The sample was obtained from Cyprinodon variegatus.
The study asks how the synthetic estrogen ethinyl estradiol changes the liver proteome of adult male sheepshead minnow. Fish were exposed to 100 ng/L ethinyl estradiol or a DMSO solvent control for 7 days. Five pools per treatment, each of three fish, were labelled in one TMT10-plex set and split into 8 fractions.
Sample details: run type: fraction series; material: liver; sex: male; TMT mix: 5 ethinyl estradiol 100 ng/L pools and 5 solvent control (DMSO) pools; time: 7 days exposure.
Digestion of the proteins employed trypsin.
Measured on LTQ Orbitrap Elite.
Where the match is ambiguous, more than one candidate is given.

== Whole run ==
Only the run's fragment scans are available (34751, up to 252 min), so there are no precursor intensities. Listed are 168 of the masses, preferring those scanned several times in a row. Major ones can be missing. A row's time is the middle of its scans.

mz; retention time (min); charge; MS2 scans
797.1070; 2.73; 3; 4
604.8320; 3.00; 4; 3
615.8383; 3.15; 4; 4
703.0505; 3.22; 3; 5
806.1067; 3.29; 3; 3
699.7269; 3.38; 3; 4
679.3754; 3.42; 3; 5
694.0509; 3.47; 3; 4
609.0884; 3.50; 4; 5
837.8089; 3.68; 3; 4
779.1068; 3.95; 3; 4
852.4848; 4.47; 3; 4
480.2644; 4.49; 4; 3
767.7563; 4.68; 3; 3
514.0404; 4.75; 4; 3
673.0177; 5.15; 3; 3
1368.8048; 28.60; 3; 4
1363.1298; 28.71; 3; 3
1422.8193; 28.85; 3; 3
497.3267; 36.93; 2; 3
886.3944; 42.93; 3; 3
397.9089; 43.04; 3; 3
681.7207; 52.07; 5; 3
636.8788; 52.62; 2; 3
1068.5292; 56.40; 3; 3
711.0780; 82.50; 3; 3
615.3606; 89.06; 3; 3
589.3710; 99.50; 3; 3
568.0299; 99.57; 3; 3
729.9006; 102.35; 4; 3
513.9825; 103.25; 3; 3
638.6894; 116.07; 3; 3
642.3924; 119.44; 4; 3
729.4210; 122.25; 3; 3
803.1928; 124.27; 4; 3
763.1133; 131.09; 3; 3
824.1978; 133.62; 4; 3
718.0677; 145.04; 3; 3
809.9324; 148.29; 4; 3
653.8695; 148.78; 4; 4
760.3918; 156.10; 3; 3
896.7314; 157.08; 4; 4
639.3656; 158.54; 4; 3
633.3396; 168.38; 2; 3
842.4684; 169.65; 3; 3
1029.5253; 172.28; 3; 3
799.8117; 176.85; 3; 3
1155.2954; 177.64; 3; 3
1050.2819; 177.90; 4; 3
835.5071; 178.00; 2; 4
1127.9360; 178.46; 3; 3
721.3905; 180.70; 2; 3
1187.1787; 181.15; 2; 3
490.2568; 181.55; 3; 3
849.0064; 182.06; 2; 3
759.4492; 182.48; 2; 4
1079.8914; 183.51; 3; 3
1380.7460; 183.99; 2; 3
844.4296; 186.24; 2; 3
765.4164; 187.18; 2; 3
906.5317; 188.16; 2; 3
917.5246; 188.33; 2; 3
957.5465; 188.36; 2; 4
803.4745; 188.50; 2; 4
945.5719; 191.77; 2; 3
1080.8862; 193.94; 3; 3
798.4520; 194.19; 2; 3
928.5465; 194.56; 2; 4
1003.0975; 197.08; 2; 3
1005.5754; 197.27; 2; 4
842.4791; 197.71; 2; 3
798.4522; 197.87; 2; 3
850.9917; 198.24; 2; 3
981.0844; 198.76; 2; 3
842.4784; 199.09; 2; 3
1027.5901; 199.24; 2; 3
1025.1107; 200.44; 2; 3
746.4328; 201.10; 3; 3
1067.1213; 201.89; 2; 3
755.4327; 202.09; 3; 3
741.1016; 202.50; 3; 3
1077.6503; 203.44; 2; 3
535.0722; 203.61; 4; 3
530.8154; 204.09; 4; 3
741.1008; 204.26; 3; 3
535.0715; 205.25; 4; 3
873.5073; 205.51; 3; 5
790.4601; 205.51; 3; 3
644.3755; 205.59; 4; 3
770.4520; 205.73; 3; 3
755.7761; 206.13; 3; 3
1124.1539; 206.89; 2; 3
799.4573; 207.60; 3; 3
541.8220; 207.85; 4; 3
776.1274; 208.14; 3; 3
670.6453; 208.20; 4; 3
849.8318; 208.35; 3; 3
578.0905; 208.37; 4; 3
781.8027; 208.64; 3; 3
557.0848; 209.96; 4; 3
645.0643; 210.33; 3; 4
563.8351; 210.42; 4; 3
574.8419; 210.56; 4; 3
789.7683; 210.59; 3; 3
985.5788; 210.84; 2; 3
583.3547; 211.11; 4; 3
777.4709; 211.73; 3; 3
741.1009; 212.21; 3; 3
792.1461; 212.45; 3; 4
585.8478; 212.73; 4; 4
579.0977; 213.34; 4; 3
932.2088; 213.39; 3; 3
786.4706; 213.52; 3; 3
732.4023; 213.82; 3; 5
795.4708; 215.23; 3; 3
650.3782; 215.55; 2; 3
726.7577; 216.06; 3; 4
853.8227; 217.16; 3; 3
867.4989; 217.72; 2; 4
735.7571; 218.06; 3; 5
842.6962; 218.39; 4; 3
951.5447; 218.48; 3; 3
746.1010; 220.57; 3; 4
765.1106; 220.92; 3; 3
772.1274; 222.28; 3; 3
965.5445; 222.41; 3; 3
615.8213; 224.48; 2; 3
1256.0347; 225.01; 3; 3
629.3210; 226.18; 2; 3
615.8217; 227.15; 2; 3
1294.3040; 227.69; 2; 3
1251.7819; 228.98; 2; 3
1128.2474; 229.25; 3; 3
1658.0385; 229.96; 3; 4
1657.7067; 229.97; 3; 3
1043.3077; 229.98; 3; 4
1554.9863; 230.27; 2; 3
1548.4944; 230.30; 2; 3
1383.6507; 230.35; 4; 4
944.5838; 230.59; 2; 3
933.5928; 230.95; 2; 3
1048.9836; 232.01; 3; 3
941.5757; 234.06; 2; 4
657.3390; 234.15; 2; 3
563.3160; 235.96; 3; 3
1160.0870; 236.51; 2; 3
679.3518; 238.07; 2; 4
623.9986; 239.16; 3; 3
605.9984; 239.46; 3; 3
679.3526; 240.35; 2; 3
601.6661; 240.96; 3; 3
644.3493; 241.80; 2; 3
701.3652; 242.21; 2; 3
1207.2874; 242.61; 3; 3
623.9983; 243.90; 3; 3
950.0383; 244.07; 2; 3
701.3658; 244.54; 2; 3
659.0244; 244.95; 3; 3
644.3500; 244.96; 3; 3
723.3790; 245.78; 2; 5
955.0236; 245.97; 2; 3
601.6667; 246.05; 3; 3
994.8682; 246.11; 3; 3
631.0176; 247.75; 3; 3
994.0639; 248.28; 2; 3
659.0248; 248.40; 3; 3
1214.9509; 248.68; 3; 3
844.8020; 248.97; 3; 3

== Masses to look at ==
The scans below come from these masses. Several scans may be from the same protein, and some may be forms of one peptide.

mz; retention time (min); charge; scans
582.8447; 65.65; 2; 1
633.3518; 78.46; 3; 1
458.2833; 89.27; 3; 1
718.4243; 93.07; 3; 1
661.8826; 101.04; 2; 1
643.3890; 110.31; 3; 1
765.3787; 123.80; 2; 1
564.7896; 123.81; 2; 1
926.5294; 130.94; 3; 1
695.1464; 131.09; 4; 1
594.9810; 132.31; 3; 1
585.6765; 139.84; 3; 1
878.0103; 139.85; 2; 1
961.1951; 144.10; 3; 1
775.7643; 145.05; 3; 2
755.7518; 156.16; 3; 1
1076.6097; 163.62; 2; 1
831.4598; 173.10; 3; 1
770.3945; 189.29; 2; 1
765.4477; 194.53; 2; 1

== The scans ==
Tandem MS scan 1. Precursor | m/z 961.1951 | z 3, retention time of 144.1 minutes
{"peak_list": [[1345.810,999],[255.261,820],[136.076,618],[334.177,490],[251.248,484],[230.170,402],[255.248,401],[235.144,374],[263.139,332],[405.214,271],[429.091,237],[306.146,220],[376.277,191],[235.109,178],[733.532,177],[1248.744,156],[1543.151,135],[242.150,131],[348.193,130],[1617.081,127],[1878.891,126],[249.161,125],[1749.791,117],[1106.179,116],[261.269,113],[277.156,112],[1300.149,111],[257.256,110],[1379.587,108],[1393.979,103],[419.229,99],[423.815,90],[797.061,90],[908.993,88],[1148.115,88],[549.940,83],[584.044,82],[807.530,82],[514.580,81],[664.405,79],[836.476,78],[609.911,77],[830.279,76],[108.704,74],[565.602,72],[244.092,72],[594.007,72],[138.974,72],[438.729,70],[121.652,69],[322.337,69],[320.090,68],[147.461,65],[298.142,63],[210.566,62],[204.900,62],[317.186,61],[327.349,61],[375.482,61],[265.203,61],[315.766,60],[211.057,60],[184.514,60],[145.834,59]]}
What each peak is: Imm-Y = 136.076, cleaved tag = 230.170, a2 = 235.144, internal VAA = 242.150, b2 = 263.139, internal PEA = 298.142, internal AAY = 306.146, b3 = 334.177, internal AYL = 348.193, y1 = 376.277, b4 = 405.214, internal AAYL = 419.229, y3^2 = 423.815, y8-H2O^2 = 664.405, y2 = 733.532, y13^2 = 908.993, y7 = 1248.744, y8 = 1345.810
Peptide: YVAAYLLSALGGNENPEASDIK[TMT6plex]K[TMT6plex], highly likely, 90%

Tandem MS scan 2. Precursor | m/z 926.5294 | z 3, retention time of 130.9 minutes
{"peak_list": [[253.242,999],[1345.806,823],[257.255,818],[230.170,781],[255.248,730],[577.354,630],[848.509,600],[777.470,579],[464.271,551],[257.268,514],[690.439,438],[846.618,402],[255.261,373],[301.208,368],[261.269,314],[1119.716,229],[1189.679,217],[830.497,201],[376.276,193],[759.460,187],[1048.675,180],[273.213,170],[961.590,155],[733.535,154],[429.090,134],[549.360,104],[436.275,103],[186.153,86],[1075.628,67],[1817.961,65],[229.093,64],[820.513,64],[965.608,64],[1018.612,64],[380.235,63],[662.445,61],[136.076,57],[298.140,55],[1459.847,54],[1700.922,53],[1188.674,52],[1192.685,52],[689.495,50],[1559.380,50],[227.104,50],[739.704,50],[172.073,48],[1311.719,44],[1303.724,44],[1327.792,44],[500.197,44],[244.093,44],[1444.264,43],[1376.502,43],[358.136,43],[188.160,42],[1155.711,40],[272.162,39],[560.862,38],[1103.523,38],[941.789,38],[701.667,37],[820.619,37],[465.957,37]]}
Relative to scan 1, this peptide measures about 104.00 Da lighter. Recurring here: scan 1's y1, y2 and y8.
What each peak is: Imm-Y = 136.076, internal GN = 172.073, internal PE = 227.104, internal GGN = 229.093, cleaved tag = 230.170, internal NE = 244.093, internal LSA = 272.162, a1 = 273.213, internal PEA = 298.140, b1 = 301.208, internal NEN = 358.136, y1 = 376.276, a2 = 436.275, b2 = 464.271, internal PEASD = 500.197, a3 = 549.360, b3 = 577.354, a4 = 662.445, b4 = 690.439, y2 = 733.535, b5-H2O = 759.460, b5 = 777.470, a6 = 820.513, b6-H2O = 830.497, y3 = 846.618, b6 = 848.509, b7 = 961.590, b8 = 1018.612, y5 = 1048.675, b9 = 1075.628, y6 = 1119.716, b10 = 1189.679, y8-H2O = 1327.792, y8 = 1345.806, y9 = 1459.847
Peptide: [TMT6plex]-AYLLSALGGNENPEASDIK[TMT6plex]K[TMT6plex], almost certain, 99%

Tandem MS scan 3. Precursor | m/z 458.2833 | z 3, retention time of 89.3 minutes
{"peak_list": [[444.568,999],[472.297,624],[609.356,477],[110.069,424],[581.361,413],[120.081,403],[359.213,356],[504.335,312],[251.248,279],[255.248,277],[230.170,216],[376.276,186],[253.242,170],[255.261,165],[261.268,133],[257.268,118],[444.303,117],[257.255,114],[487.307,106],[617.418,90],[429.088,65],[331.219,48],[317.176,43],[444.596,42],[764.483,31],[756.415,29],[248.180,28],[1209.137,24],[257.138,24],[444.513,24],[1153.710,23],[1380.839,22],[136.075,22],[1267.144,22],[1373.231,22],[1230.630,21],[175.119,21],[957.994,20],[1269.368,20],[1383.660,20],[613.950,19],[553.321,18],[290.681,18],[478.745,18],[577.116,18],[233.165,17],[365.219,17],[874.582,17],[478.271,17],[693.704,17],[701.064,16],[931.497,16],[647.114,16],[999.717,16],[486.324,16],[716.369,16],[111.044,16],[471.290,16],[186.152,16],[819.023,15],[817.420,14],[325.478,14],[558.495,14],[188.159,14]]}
What each peak is: Imm-H = 110.069, Imm-F = 120.081, cleaved tag = 230.170, a1 = 331.219, b1 = 359.213, y1 = 376.276, a2 = 444.303, b2 = 472.297, y2-H2O = 486.324, y2-NH3 = 487.307, y2 = 504.335, a3 = 581.361, b3 = 609.356, y3 = 617.418, y4 = 764.483
Peptide: [TMT6plex]-ELHFIQK[TMT6plex], almost certain, 99%

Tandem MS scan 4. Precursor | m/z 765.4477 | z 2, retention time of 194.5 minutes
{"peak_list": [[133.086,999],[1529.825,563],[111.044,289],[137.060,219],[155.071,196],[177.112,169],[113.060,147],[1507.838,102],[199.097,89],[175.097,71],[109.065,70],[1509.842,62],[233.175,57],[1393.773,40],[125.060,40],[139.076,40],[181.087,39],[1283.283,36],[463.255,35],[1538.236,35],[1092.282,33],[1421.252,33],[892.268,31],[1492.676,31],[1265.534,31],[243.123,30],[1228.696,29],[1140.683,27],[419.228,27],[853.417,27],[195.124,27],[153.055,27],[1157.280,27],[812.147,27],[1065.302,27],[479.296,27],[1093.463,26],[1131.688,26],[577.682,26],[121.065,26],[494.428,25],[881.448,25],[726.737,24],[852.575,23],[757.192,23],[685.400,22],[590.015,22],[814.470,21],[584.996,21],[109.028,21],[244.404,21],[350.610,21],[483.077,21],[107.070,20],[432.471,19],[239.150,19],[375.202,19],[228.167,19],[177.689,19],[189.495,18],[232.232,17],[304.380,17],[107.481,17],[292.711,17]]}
What each peak is: nothing assigned
Peptide: not identified

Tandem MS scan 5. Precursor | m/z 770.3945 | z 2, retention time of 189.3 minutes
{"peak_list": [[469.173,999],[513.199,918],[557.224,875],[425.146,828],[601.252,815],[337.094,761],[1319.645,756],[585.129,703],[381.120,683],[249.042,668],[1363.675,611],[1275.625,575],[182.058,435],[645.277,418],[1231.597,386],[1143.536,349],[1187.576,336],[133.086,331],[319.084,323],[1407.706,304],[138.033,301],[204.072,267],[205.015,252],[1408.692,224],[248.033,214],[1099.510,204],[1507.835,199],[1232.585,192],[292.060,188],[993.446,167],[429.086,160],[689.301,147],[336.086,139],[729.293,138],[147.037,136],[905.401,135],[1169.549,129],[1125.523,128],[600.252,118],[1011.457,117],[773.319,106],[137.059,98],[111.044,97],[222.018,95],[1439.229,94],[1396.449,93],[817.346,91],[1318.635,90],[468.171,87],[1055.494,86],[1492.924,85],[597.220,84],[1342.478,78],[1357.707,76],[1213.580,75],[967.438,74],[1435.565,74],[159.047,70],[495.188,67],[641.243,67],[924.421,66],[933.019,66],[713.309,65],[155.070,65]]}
What each peak is: nothing assigned
Peptide: none found

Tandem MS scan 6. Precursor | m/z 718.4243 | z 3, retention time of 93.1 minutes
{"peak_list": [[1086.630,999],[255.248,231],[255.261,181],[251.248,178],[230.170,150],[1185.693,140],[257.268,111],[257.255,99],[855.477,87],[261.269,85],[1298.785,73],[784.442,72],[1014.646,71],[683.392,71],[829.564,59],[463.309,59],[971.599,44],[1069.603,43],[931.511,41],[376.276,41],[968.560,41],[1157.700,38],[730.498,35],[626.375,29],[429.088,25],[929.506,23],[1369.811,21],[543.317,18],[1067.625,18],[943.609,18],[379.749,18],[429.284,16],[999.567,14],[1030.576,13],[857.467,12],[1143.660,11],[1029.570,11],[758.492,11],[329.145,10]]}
What each peak is: cleaved tag = 230.170, internal VND = 329.145, y1 = 376.276, b3^2 = 379.749, b4^2 = 429.284, y2 = 463.309, y3 = 626.375, y4 = 683.392, a3 = 730.498, b3 = 758.492, y5 = 784.442, y6 = 855.477, a5 = 943.609, y7 = 968.560, b5 = 971.599, y8 = 1067.625, b6-NH3 = 1069.603, b6 = 1086.630, a7 = 1157.700, b7 = 1185.693, b8 = 1298.785, b9 = 1369.811
Peptide: [TMT6plex]-GK[TMT6plex]NVNDVIATGYSK[TMT6plex], almost certain, 99%

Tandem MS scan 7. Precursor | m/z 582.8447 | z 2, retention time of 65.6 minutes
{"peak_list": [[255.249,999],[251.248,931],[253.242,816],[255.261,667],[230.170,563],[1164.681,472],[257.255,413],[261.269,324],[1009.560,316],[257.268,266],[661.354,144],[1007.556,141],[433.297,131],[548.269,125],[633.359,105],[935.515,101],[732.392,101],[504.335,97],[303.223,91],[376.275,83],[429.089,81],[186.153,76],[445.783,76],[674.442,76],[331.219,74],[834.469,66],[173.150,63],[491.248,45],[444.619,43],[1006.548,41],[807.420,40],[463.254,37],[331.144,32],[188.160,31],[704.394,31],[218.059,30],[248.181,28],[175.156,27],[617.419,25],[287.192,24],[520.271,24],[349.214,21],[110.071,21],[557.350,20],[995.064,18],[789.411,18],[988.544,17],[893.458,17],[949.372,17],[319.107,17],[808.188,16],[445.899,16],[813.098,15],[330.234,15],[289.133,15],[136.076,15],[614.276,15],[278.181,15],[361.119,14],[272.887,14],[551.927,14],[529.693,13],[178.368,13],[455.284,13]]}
What each peak is: cleaved tag = 230.170, a1 = 303.223, b1 = 331.219, y1 = 376.275, y2 = 433.297, a2 = 463.254, b2 = 491.248, y3 = 504.335, a3 = 520.271, b3 = 548.269, y4 = 617.419, a4 = 633.359, b4 = 661.354, y5 = 674.442, a5 = 704.394, b5 = 732.392, b6 = 789.411, y6 = 834.469, p = 1164.681
Peptide: [TMT6plex]-TC[Carbamidomethyl]GLAGK[TMT6plex], highly likely, 90%

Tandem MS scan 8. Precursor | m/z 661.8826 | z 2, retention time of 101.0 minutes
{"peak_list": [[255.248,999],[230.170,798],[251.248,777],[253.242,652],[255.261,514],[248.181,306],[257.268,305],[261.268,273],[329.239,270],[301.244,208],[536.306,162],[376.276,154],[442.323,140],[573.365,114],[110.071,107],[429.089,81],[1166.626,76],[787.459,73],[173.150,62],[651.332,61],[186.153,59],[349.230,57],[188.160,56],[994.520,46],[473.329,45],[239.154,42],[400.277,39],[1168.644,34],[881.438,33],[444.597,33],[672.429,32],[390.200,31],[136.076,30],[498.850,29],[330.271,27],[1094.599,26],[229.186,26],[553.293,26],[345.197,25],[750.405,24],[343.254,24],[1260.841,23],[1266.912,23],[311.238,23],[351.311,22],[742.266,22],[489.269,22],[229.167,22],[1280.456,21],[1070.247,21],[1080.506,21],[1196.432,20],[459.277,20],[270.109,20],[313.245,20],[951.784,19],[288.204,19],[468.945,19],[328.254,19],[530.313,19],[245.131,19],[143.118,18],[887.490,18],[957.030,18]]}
What each peak is: cleaved tag = 230.170, a1 = 301.244, b1 = 329.239, y1 = 376.276, b2 = 442.323, y2 = 536.306, b3 = 573.365, y3 = 651.332, b4 = 672.429, y4 = 750.405, b5 = 787.459, y5 = 881.438, y6 = 994.520
Peptide: [TMT6plex]-VIMVDC[Carbamidomethyl]K[TMT6plex], almost certain, 99%

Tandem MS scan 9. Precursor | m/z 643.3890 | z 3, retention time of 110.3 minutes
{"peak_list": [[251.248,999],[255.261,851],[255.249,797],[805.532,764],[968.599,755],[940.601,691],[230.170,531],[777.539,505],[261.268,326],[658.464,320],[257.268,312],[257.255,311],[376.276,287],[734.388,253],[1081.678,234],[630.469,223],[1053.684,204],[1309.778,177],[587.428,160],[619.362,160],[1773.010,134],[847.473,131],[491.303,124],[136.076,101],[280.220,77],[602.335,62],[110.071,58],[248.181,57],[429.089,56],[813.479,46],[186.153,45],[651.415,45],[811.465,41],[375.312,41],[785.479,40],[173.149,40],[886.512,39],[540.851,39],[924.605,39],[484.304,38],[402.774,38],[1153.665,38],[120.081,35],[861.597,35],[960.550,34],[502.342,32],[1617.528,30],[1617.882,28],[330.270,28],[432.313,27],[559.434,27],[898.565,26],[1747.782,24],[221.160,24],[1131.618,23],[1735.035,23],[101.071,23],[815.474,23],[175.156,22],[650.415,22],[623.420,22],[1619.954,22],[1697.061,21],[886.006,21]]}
What each peak is: Imm-Q = 101.071, Imm-F = 120.081, Imm-Y = 136.076, cleaved tag = 230.170, y1 = 376.276, y2 = 491.303, a1 = 559.434, b1 = 587.428, y3-NH3 = 602.335, y3 = 619.362, a2 = 630.469, b2 = 658.464, y4 = 734.388, a3 = 777.539, b3 = 805.532, y5 = 847.473, a4 = 940.601, y6 = 960.550, b4 = 968.599, a5 = 1053.684, b5 = 1081.678
Peptide: [TMT6plex]-K[TMT6plex]AFYIIDQDK[TMT6plex], almost certain, 99%

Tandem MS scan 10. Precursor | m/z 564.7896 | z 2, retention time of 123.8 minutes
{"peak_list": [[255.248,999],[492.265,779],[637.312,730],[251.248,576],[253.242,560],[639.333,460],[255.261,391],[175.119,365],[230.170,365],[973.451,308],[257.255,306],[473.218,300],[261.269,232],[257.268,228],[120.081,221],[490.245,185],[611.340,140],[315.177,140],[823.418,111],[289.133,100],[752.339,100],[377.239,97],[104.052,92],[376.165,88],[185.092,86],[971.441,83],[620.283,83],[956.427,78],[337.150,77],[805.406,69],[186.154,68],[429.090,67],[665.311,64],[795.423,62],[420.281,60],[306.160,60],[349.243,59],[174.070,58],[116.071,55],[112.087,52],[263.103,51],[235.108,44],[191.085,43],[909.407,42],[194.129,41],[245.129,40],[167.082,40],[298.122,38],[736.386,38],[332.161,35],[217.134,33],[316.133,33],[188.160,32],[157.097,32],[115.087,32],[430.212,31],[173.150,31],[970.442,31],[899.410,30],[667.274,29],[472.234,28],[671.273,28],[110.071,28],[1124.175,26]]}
What each peak is: Imm-M = 104.052, Imm-R-NH3 = 112.087, Imm-F = 120.081, internal PS-CO = 157.097, internal PS-H2O = 167.082, y1 = 175.119, internal PS = 185.092, internal FP-CO = 217.134, cleaved tag = 230.170, internal DF-CO = 235.108, internal FP = 245.129, internal DF = 263.103, y2-NH3 = 289.133, internal PSM-H2O = 298.122, y2 = 306.160, internal PSM = 316.133, internal FPS = 332.161, a1 = 349.243, y3-NH3 = 376.165, b1 = 377.239, y4-H2O = 472.234, y4-NH3 = 473.218, y4 = 490.245, b2 = 492.265, a3 = 611.340, y5-NH3 = 620.283, y5 = 637.312, b3 = 639.333, b4 = 736.386, y6 = 752.339, a5 = 795.423, b5-H2O = 805.406, b5 = 823.418
Peptide: [TMT6plex]-FDFPSMR, almost certain, 99%

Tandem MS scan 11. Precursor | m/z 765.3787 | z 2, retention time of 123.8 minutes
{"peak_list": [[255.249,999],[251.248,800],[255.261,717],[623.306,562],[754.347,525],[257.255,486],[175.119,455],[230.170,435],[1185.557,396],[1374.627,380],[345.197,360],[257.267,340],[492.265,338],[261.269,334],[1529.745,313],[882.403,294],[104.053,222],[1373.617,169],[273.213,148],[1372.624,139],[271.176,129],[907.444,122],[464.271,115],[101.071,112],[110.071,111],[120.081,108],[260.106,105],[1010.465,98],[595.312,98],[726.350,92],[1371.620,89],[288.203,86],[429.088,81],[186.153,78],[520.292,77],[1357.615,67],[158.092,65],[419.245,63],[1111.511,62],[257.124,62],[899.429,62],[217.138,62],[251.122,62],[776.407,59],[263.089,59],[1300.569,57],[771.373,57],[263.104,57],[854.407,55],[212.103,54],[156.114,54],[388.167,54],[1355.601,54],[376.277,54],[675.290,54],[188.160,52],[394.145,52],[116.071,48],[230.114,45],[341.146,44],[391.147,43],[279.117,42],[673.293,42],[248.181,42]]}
What each peak is: Imm-Q = 101.071, Imm-M = 104.053, Imm-F = 120.081, y1-NH3 = 158.092, y1 = 175.119, cleaved tag = 230.170, y2-NH3 = 271.176, y2 = 288.203, b1 = 345.197, internal MQQ = 388.167, internal MMQ = 391.147, y3 = 419.245, a2 = 464.271, b2 = 492.265, y4 = 520.292, a3 = 595.312, b3 = 623.306, a4 = 726.350, b4 = 754.347, y6 = 776.407, a5 = 854.407, b5 = 882.403, y7 = 907.444, b6 = 1010.465, b7 = 1111.511, y9 = 1185.557, p = 1529.745
Peptide: [TMT6plex]-DFMMQQTMLR, almost certain, 99%

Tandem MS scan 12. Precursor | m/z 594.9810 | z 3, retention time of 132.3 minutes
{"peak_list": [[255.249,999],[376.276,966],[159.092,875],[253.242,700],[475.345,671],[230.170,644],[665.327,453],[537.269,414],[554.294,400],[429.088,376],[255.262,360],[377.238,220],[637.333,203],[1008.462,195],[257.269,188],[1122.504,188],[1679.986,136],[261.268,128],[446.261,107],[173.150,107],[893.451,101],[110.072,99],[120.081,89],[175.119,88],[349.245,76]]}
What each peak is: Imm-F = 120.081, Imm-W = 159.092, cleaved tag = 230.170, a1 = 349.245, y1 = 376.276, b1 = 377.238, y2 = 475.345, b2 = 537.269, a3 = 637.333, b3 = 665.327, b6 = 1008.462, b7 = 1122.504
Peptide: [TMT6plex]-FC[Carbamidomethyl]QLDDNWVK[TMT6plex], almost certain, 99%

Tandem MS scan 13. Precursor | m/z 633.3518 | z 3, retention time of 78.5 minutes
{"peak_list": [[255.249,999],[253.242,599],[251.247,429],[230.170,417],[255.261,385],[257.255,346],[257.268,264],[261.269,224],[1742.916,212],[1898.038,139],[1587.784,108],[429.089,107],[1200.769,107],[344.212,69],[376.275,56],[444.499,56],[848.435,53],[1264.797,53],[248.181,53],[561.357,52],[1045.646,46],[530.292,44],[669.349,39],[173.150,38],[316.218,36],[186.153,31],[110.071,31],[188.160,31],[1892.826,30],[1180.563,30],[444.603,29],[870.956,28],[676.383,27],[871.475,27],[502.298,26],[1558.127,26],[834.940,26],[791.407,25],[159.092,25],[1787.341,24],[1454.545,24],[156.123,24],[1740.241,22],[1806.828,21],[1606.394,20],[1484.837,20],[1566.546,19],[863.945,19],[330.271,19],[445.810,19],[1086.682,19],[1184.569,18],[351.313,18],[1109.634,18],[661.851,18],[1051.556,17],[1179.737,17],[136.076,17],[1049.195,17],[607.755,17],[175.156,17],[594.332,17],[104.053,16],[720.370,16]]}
What each peak is: Imm-Y = 136.076, Imm-W = 159.092, cleaved tag = 230.170, a1 = 316.218, b1 = 344.212, y1 = 376.275, a2 = 502.298, b2 = 530.292, y3 = 561.357, b7^2 = 669.349, y4 = 676.383, y5 = 791.407, y6 = 848.435, p = 1898.038
Peptide: [TMT6plex]-NWYK[TMT6plex]GDDANK[TMT6plex], highly likely, 90%

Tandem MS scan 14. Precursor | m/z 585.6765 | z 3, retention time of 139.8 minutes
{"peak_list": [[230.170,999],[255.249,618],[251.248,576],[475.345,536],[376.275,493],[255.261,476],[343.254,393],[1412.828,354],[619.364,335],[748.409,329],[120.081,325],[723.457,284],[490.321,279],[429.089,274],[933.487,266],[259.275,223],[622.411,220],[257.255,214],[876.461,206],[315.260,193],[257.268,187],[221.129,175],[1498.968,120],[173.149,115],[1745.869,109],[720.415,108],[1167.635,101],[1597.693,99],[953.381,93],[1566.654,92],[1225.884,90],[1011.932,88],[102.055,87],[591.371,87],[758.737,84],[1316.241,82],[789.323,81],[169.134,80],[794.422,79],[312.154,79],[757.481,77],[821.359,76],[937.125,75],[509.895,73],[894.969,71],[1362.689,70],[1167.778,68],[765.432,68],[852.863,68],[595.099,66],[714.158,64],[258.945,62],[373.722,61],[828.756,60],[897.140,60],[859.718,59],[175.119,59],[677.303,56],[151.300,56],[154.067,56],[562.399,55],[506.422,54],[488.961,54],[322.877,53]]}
What each peak is: Imm-E = 102.055, Imm-F = 120.081, cleaved tag = 230.170, a1 = 315.260, b1 = 343.254, y1 = 376.275, y2 = 475.345, b2 = 490.321, a3 = 591.371, b3 = 619.364, y3 = 622.411, a4 = 720.415, y4 = 723.457, b4 = 748.409, b5 = 876.461, b6 = 933.487
Peptide: [TMT6plex]-LFEEQGVTFVK[TMT6plex], almost certain, 99%

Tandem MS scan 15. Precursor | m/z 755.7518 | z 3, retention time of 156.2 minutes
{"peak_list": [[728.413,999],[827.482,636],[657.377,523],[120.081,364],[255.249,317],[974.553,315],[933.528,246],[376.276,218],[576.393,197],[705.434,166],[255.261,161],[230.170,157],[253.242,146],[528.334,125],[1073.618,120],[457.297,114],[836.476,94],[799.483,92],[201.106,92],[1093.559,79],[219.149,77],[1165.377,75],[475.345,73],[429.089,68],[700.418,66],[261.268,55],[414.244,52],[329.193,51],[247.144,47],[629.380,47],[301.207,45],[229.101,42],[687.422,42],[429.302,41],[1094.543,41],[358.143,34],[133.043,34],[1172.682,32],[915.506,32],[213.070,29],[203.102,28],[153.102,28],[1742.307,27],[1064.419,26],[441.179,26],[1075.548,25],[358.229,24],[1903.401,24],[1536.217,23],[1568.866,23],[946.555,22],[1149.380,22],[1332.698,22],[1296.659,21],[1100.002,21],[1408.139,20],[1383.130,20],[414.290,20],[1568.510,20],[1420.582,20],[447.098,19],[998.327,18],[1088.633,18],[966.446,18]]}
What each peak is: Imm-F = 120.081, Imm-C(cam) = 133.043, internal PM-CO = 201.106, internal VF-CO = 219.149, internal PM = 229.101, cleaved tag = 230.170, internal VF = 247.144, b1 = 301.207, internal PME = 358.143, b2 = 358.229, y1 = 376.276, a3 = 429.302, b3 = 457.297, y2 = 475.345, b4 = 528.334, y3 = 576.393, a5 = 629.380, b5 = 657.377, y4-H2O = 687.422, a6 = 700.418, y4 = 705.434, b6 = 728.413, a7 = 799.483, b7 = 827.482, y5 = 836.476, y6 = 933.528, a8 = 946.555, b8 = 974.553, b9 = 1073.618, y7-H2O = 1075.548, y7 = 1093.559, b10 = 1172.682
Peptide: [TMT6plex]-AGVAEAVFVVC[Carbamidomethyl]PMETVK[TMT6plex], almost certain, 99%

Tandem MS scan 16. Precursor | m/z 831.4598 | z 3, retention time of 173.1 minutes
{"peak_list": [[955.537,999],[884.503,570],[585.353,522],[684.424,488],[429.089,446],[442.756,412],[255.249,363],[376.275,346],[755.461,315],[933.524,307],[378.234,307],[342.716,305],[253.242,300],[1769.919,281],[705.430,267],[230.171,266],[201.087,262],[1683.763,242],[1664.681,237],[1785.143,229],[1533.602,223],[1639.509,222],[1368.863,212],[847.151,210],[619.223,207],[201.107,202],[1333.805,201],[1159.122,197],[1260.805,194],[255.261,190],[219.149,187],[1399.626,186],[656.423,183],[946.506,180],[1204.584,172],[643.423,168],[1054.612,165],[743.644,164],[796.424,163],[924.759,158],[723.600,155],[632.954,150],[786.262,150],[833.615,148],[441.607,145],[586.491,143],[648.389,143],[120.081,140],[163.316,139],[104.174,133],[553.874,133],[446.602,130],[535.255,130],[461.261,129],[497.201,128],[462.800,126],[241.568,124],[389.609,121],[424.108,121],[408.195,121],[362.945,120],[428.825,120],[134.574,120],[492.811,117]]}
Against scan 15, the neutral mass is about 227.12 Da heavier. Recurring here: scan 15's y1, y4 and y6. Shifted by that mass: scan 15's b2 to 585.353 (b5 here), b3 to 684.424 (b6 here), b4 to 755.461 (b7 here), b5 to 884.503 (b8 here), b6 to 955.537 (b9 here).
What each peak is: Imm-F = 120.081, cleaved tag = 230.171, y1 = 376.275, b5 = 585.353, a6 = 656.423, b6 = 684.424, y4 = 705.430, b7 = 755.461, y12-NH3^2 = 796.424, b8 = 884.503, y6 = 933.524, b9 = 955.537, b10 = 1054.612, b16-H2O = 1769.919
Peptide: [TMT6plex]-GLGAGVAEAVFVVC[Carbamidomethyl]PMETVK[TMT6plex], highly likely, 90%

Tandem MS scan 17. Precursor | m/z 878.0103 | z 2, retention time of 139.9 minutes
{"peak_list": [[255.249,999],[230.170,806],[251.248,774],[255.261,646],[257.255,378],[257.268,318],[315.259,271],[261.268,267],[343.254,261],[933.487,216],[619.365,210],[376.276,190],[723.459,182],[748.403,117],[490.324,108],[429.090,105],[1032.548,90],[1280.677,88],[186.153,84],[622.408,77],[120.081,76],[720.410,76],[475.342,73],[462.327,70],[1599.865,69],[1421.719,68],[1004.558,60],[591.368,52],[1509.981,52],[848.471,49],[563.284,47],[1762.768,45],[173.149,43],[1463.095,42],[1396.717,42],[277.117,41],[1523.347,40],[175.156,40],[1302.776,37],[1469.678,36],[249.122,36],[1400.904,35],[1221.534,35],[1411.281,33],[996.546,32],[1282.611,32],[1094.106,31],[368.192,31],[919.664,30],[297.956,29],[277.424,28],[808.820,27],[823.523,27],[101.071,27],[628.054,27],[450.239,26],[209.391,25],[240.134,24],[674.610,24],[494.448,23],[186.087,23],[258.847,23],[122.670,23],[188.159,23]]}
Same neutral mass as scan 14, at another charge and at about the same time. The peaks in common include scan 14's b2, b3, b4, b6, y1, y2, y3 and y4.
What each peak is: Imm-Q = 101.071, Imm-F = 120.081, cleaved tag = 230.170, a1 = 315.259, b1 = 343.254, y1 = 376.276, a2 = 462.327, y2 = 475.342, b2 = 490.324, a3 = 591.368, b3 = 619.365, y3 = 622.408, a4 = 720.410, y4 = 723.459, b4 = 748.403, b6 = 933.487, a7 = 1004.558, b7 = 1032.548, b9 = 1280.677
Peptide: [TMT6plex]-LFEEQGVTFVK[TMT6plex], almost certain, 99%

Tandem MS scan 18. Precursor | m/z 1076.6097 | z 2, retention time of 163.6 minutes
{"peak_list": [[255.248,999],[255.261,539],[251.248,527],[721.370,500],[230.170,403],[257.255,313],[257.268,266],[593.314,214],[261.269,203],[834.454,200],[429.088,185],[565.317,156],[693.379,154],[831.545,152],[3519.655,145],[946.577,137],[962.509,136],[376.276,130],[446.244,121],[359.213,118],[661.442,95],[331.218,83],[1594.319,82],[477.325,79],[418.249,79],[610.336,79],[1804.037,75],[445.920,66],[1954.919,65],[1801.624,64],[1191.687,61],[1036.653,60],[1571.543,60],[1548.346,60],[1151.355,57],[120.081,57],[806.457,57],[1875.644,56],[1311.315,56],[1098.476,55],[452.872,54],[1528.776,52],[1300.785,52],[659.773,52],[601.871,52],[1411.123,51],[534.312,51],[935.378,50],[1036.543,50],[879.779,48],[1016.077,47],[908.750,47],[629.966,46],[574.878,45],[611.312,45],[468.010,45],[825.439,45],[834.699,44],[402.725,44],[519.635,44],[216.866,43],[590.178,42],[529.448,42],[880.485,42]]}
What each peak is: Imm-F = 120.081, cleaved tag = 230.170, a1 = 331.218, b1 = 359.213, y1 = 376.276, a2 = 418.249, b2 = 446.244, y2 = 477.325, a3 = 565.317, b3 = 593.314, y4 = 661.442, a4 = 693.379, b4 = 721.370, a5 = 806.457, y6 = 831.545, b5 = 834.454, y7 = 946.577, b6 = 962.509
Peptide: [TMT6plex]-ESFQLQPFN[Deamidated]GLALTK[TMT6plex], highly likely, 90%

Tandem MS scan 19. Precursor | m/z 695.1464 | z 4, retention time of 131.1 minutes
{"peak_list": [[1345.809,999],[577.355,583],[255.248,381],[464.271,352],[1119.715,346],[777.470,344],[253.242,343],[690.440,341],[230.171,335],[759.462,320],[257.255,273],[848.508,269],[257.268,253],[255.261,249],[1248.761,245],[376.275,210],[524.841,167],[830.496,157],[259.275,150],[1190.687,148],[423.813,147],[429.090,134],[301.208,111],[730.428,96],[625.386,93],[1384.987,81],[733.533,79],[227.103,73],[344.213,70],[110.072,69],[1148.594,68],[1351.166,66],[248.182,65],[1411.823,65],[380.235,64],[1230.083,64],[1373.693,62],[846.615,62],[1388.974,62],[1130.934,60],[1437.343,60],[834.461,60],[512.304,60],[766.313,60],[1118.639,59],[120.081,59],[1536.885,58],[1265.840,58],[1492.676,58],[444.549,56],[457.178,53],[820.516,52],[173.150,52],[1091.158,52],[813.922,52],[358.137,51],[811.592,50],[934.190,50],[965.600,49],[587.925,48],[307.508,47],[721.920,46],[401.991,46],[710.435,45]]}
Same neutral mass as scan 2, at another charge and at about the same time. Recurring here: that scan's b4, b5, b6, y1, y2, y3, y6 and y8.
What each peak is: internal PE = 227.103, cleaved tag = 230.171, b1 = 301.208, internal NEN = 358.137, y1 = 376.275, y3^2 = 423.813, b2 = 464.271, y5^2 = 524.841, b3 = 577.355, b4 = 690.440, y9-NH3^2 = 721.920, y9^2 = 730.428, y2 = 733.533, b5-H2O = 759.462, b5 = 777.470, a6 = 820.516, b6-H2O = 830.496, y3 = 846.615, b6 = 848.508, y6 = 1119.715, y7 = 1248.761, y8 = 1345.809
Peptide: [TMT6plex]-AYLLSALGGNENPEASDIK[TMT6plex]K[TMT6plex], almost certain, 99%

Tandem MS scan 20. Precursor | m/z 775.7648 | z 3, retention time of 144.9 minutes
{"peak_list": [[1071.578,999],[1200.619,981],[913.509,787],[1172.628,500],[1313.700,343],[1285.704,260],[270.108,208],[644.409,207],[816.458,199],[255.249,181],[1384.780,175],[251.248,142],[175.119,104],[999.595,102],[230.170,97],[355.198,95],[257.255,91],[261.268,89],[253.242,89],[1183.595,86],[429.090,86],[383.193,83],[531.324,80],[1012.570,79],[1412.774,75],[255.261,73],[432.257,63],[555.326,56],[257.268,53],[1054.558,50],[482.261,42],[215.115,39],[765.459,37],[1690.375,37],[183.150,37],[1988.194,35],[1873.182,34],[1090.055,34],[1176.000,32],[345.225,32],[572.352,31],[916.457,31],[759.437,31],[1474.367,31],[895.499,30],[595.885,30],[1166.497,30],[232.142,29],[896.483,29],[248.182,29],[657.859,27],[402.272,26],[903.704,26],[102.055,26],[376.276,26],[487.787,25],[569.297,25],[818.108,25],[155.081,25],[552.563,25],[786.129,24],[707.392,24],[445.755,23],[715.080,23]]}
What each peak is: Imm-E = 102.055, internal PG = 155.081, y1 = 175.119, y2-NH3 = 215.115, cleaved tag = 230.170, y2 = 232.142, internal PGD = 270.108, y3 = 345.225, internal PGDI = 383.193, y4 = 432.257, internal PGDIV = 482.261, y5 = 531.324, b2-NH3 = 555.326, internal PGDIVS = 569.297, b2 = 572.352, y6 = 644.409, y7 = 759.437, b4-NH3 = 765.459, y8 = 816.458, y9-H2O = 895.499, y9-NH3 = 896.483, y9 = 913.509, y10 = 1012.570, b7-NH3 = 1054.558, b7 = 1071.578, a8 = 1172.628, b8-NH3 = 1183.595, b8 = 1200.619, a9 = 1285.704, b9 = 1313.700, a10 = 1384.780, b10 = 1412.774
Peptide: [TMT6plex]-WRPISSDELVPGDIVSIGR, almost certain, 99%

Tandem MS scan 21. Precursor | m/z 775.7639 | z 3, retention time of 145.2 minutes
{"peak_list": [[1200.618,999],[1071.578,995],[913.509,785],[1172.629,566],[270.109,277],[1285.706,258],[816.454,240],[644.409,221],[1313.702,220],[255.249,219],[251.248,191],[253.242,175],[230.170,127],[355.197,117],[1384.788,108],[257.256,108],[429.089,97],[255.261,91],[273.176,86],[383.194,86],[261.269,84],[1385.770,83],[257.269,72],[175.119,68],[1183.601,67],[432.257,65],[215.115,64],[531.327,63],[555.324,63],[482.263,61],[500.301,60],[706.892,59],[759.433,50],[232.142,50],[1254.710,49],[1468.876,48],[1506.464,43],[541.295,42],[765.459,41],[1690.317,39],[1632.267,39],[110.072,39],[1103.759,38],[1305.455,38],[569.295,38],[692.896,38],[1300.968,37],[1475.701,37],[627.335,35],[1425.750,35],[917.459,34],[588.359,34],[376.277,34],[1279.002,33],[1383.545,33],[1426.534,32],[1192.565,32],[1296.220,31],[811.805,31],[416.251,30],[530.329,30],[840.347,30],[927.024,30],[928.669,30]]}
Same precursor as scan 20 and at about the same time. Recurring here: that scan's y1, y2, y4, y5, y6, y7, y8 and y9.
What each peak is: y1 = 175.119, y2-NH3 = 215.115, cleaved tag = 230.170, y2 = 232.142, internal PGD = 270.109, internal PGDI = 383.194, b1 = 416.251, y4 = 432.257, internal PGDIV = 482.263, y5 = 531.327, b2-NH3 = 555.324, internal PGDIVS = 569.295, y6 = 644.409, b10^2 = 706.892, y7 = 759.433, b4-NH3 = 765.459, y8 = 816.454, y9 = 913.509, b7 = 1071.578, a8 = 1172.629, b8-NH3 = 1183.601, b8 = 1200.618, y12 = 1254.710, a9 = 1285.706, b9 = 1313.702
Peptide: [TMT6plex]-WRPISSDELVPGDIVSIGR, almost certain, 99%

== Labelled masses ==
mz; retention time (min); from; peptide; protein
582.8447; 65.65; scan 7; [TMT6plex]-TC[Carbamidomethyl]GLAGK[TMT6plex]; Parvalbumin (A0A3Q2E620)
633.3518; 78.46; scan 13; [TMT6plex]-NWYK[TMT6plex]GDDANK[TMT6plex]; Solute carrier family 25 member 1 (A0A3Q2DTK1)
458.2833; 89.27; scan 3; [TMT6plex]-ELHFIQK[TMT6plex]; Endoplasmic reticulum transmembrane helix translocase (A0A3Q2FBU2)
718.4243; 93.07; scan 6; [TMT6plex]-GK[TMT6plex]NVNDVIATGYSK[TMT6plex]; Large ribosomal subunit protein P2 (A0A3Q2FYG6)
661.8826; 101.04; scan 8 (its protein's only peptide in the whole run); [TMT6plex]-VIMVDC[Carbamidomethyl]K[TMT6plex]; Mitochondrial import inner membrane translocase subunit TIM50 (A0A3Q2C724) (rests on one peptide)
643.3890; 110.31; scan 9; [TMT6plex]-K[TMT6plex]AFYIIDQDK[TMT6plex]; Parvalbumin (A0A3Q2E620)
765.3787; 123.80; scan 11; [TMT6plex]-DFMMQQTMLR; Lactoylglutathione lyase (A0A3Q2CG04)
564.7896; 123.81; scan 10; [TMT6plex]-FDFPSMR; Lactoylglutathione lyase (A0A3Q2CG04)
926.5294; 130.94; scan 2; [TMT6plex]-AYLLSALGGNENPEASDIK[TMT6plex]K[TMT6plex]; Large ribosomal subunit protein P2 (A0A3Q2FYG6)
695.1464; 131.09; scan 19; [TMT6plex]-AYLLSALGGNENPEASDIK[TMT6plex]K[TMT6plex]; Large ribosomal subunit protein P2 (A0A3Q2FYG6)
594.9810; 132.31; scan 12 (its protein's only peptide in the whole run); [TMT6plex]-FC[Carbamidomethyl]QLDDNWVK[TMT6plex]; Apple domain-containing protein (A0A3Q2D220) (rests on one peptide)
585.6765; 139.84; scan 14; [TMT6plex]-LFEEQGVTFVK[TMT6plex]; Lactoylglutathione lyase (A0A3Q2CG04)
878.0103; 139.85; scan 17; [TMT6plex]-LFEEQGVTFVK[TMT6plex]; Lactoylglutathione lyase (A0A3Q2CG04)
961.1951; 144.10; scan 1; YVAAYLLSALGGNENPEASDIK[TMT6plex]K[TMT6plex]; Large ribosomal subunit protein P2 (A0A3Q2FYG6)
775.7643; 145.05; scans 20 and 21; [TMT6plex]-WRPISSDELVPGDIVSIGR; Endoplasmic reticulum transmembrane helix translocase (A0A3Q2FBU2)
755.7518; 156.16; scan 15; [TMT6plex]-AGVAEAVFVVC[Carbamidomethyl]PMETVK[TMT6plex]; Solute carrier family 25 member 1 (A0A3Q2DTK1)
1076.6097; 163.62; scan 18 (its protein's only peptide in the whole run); [TMT6plex]-ESFQLQPFN[Deamidated]GLALTK[TMT6plex]; Mitochondrial import inner membrane translocase subunit TIM50 (A0A3Q2C724) (rests on one peptide)
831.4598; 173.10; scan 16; [TMT6plex]-GLGAGVAEAVFVVC[Carbamidomethyl]PMETVK[TMT6plex]; Solute carrier family 25 member 1 (A0A3Q2DTK1)
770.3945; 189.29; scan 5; no label; -
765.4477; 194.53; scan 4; no label; -

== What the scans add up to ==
- Scans 1, 2, 6 and 19: 3 peptides of Large ribosomal subunit protein P2 (A0A3Q2FYG6). These scans cover residues 3-25 and 48-61 of its 114 residues.
- Scans 3, 20 and 21: 2 peptides of Endoplasmic reticulum transmembrane helix translocase (A0A3Q2FBU2). These scans cover residues 301-319 and 752-758 of its 1202 residues.
- Scans 7 and 9: 2 peptides of Parvalbumin (A0A3Q2E620). These scans cover residues 31-37 and 44-53 of its 107 residues.
- Scans 8 and 18: 2 peptides of Mitochondrial import inner membrane translocase subunit TIM50 (A0A3Q2C724). These scans cover residues 278-284 and 286-300 of its 386 residues.
- Scans 10, 11, 14 and 17: 3 peptides of Lactoylglutathione lyase (A0A3Q2CG04). These scans cover residues 23-32, 55-61 and 135-145 of its 179 residues.
- Scans 13, 15 and 16: 3 peptides of Solute carrier family 25 member 1 (A0A3Q2DTK1). These scans cover residues 134-153 and 213-222 of its 317 residues.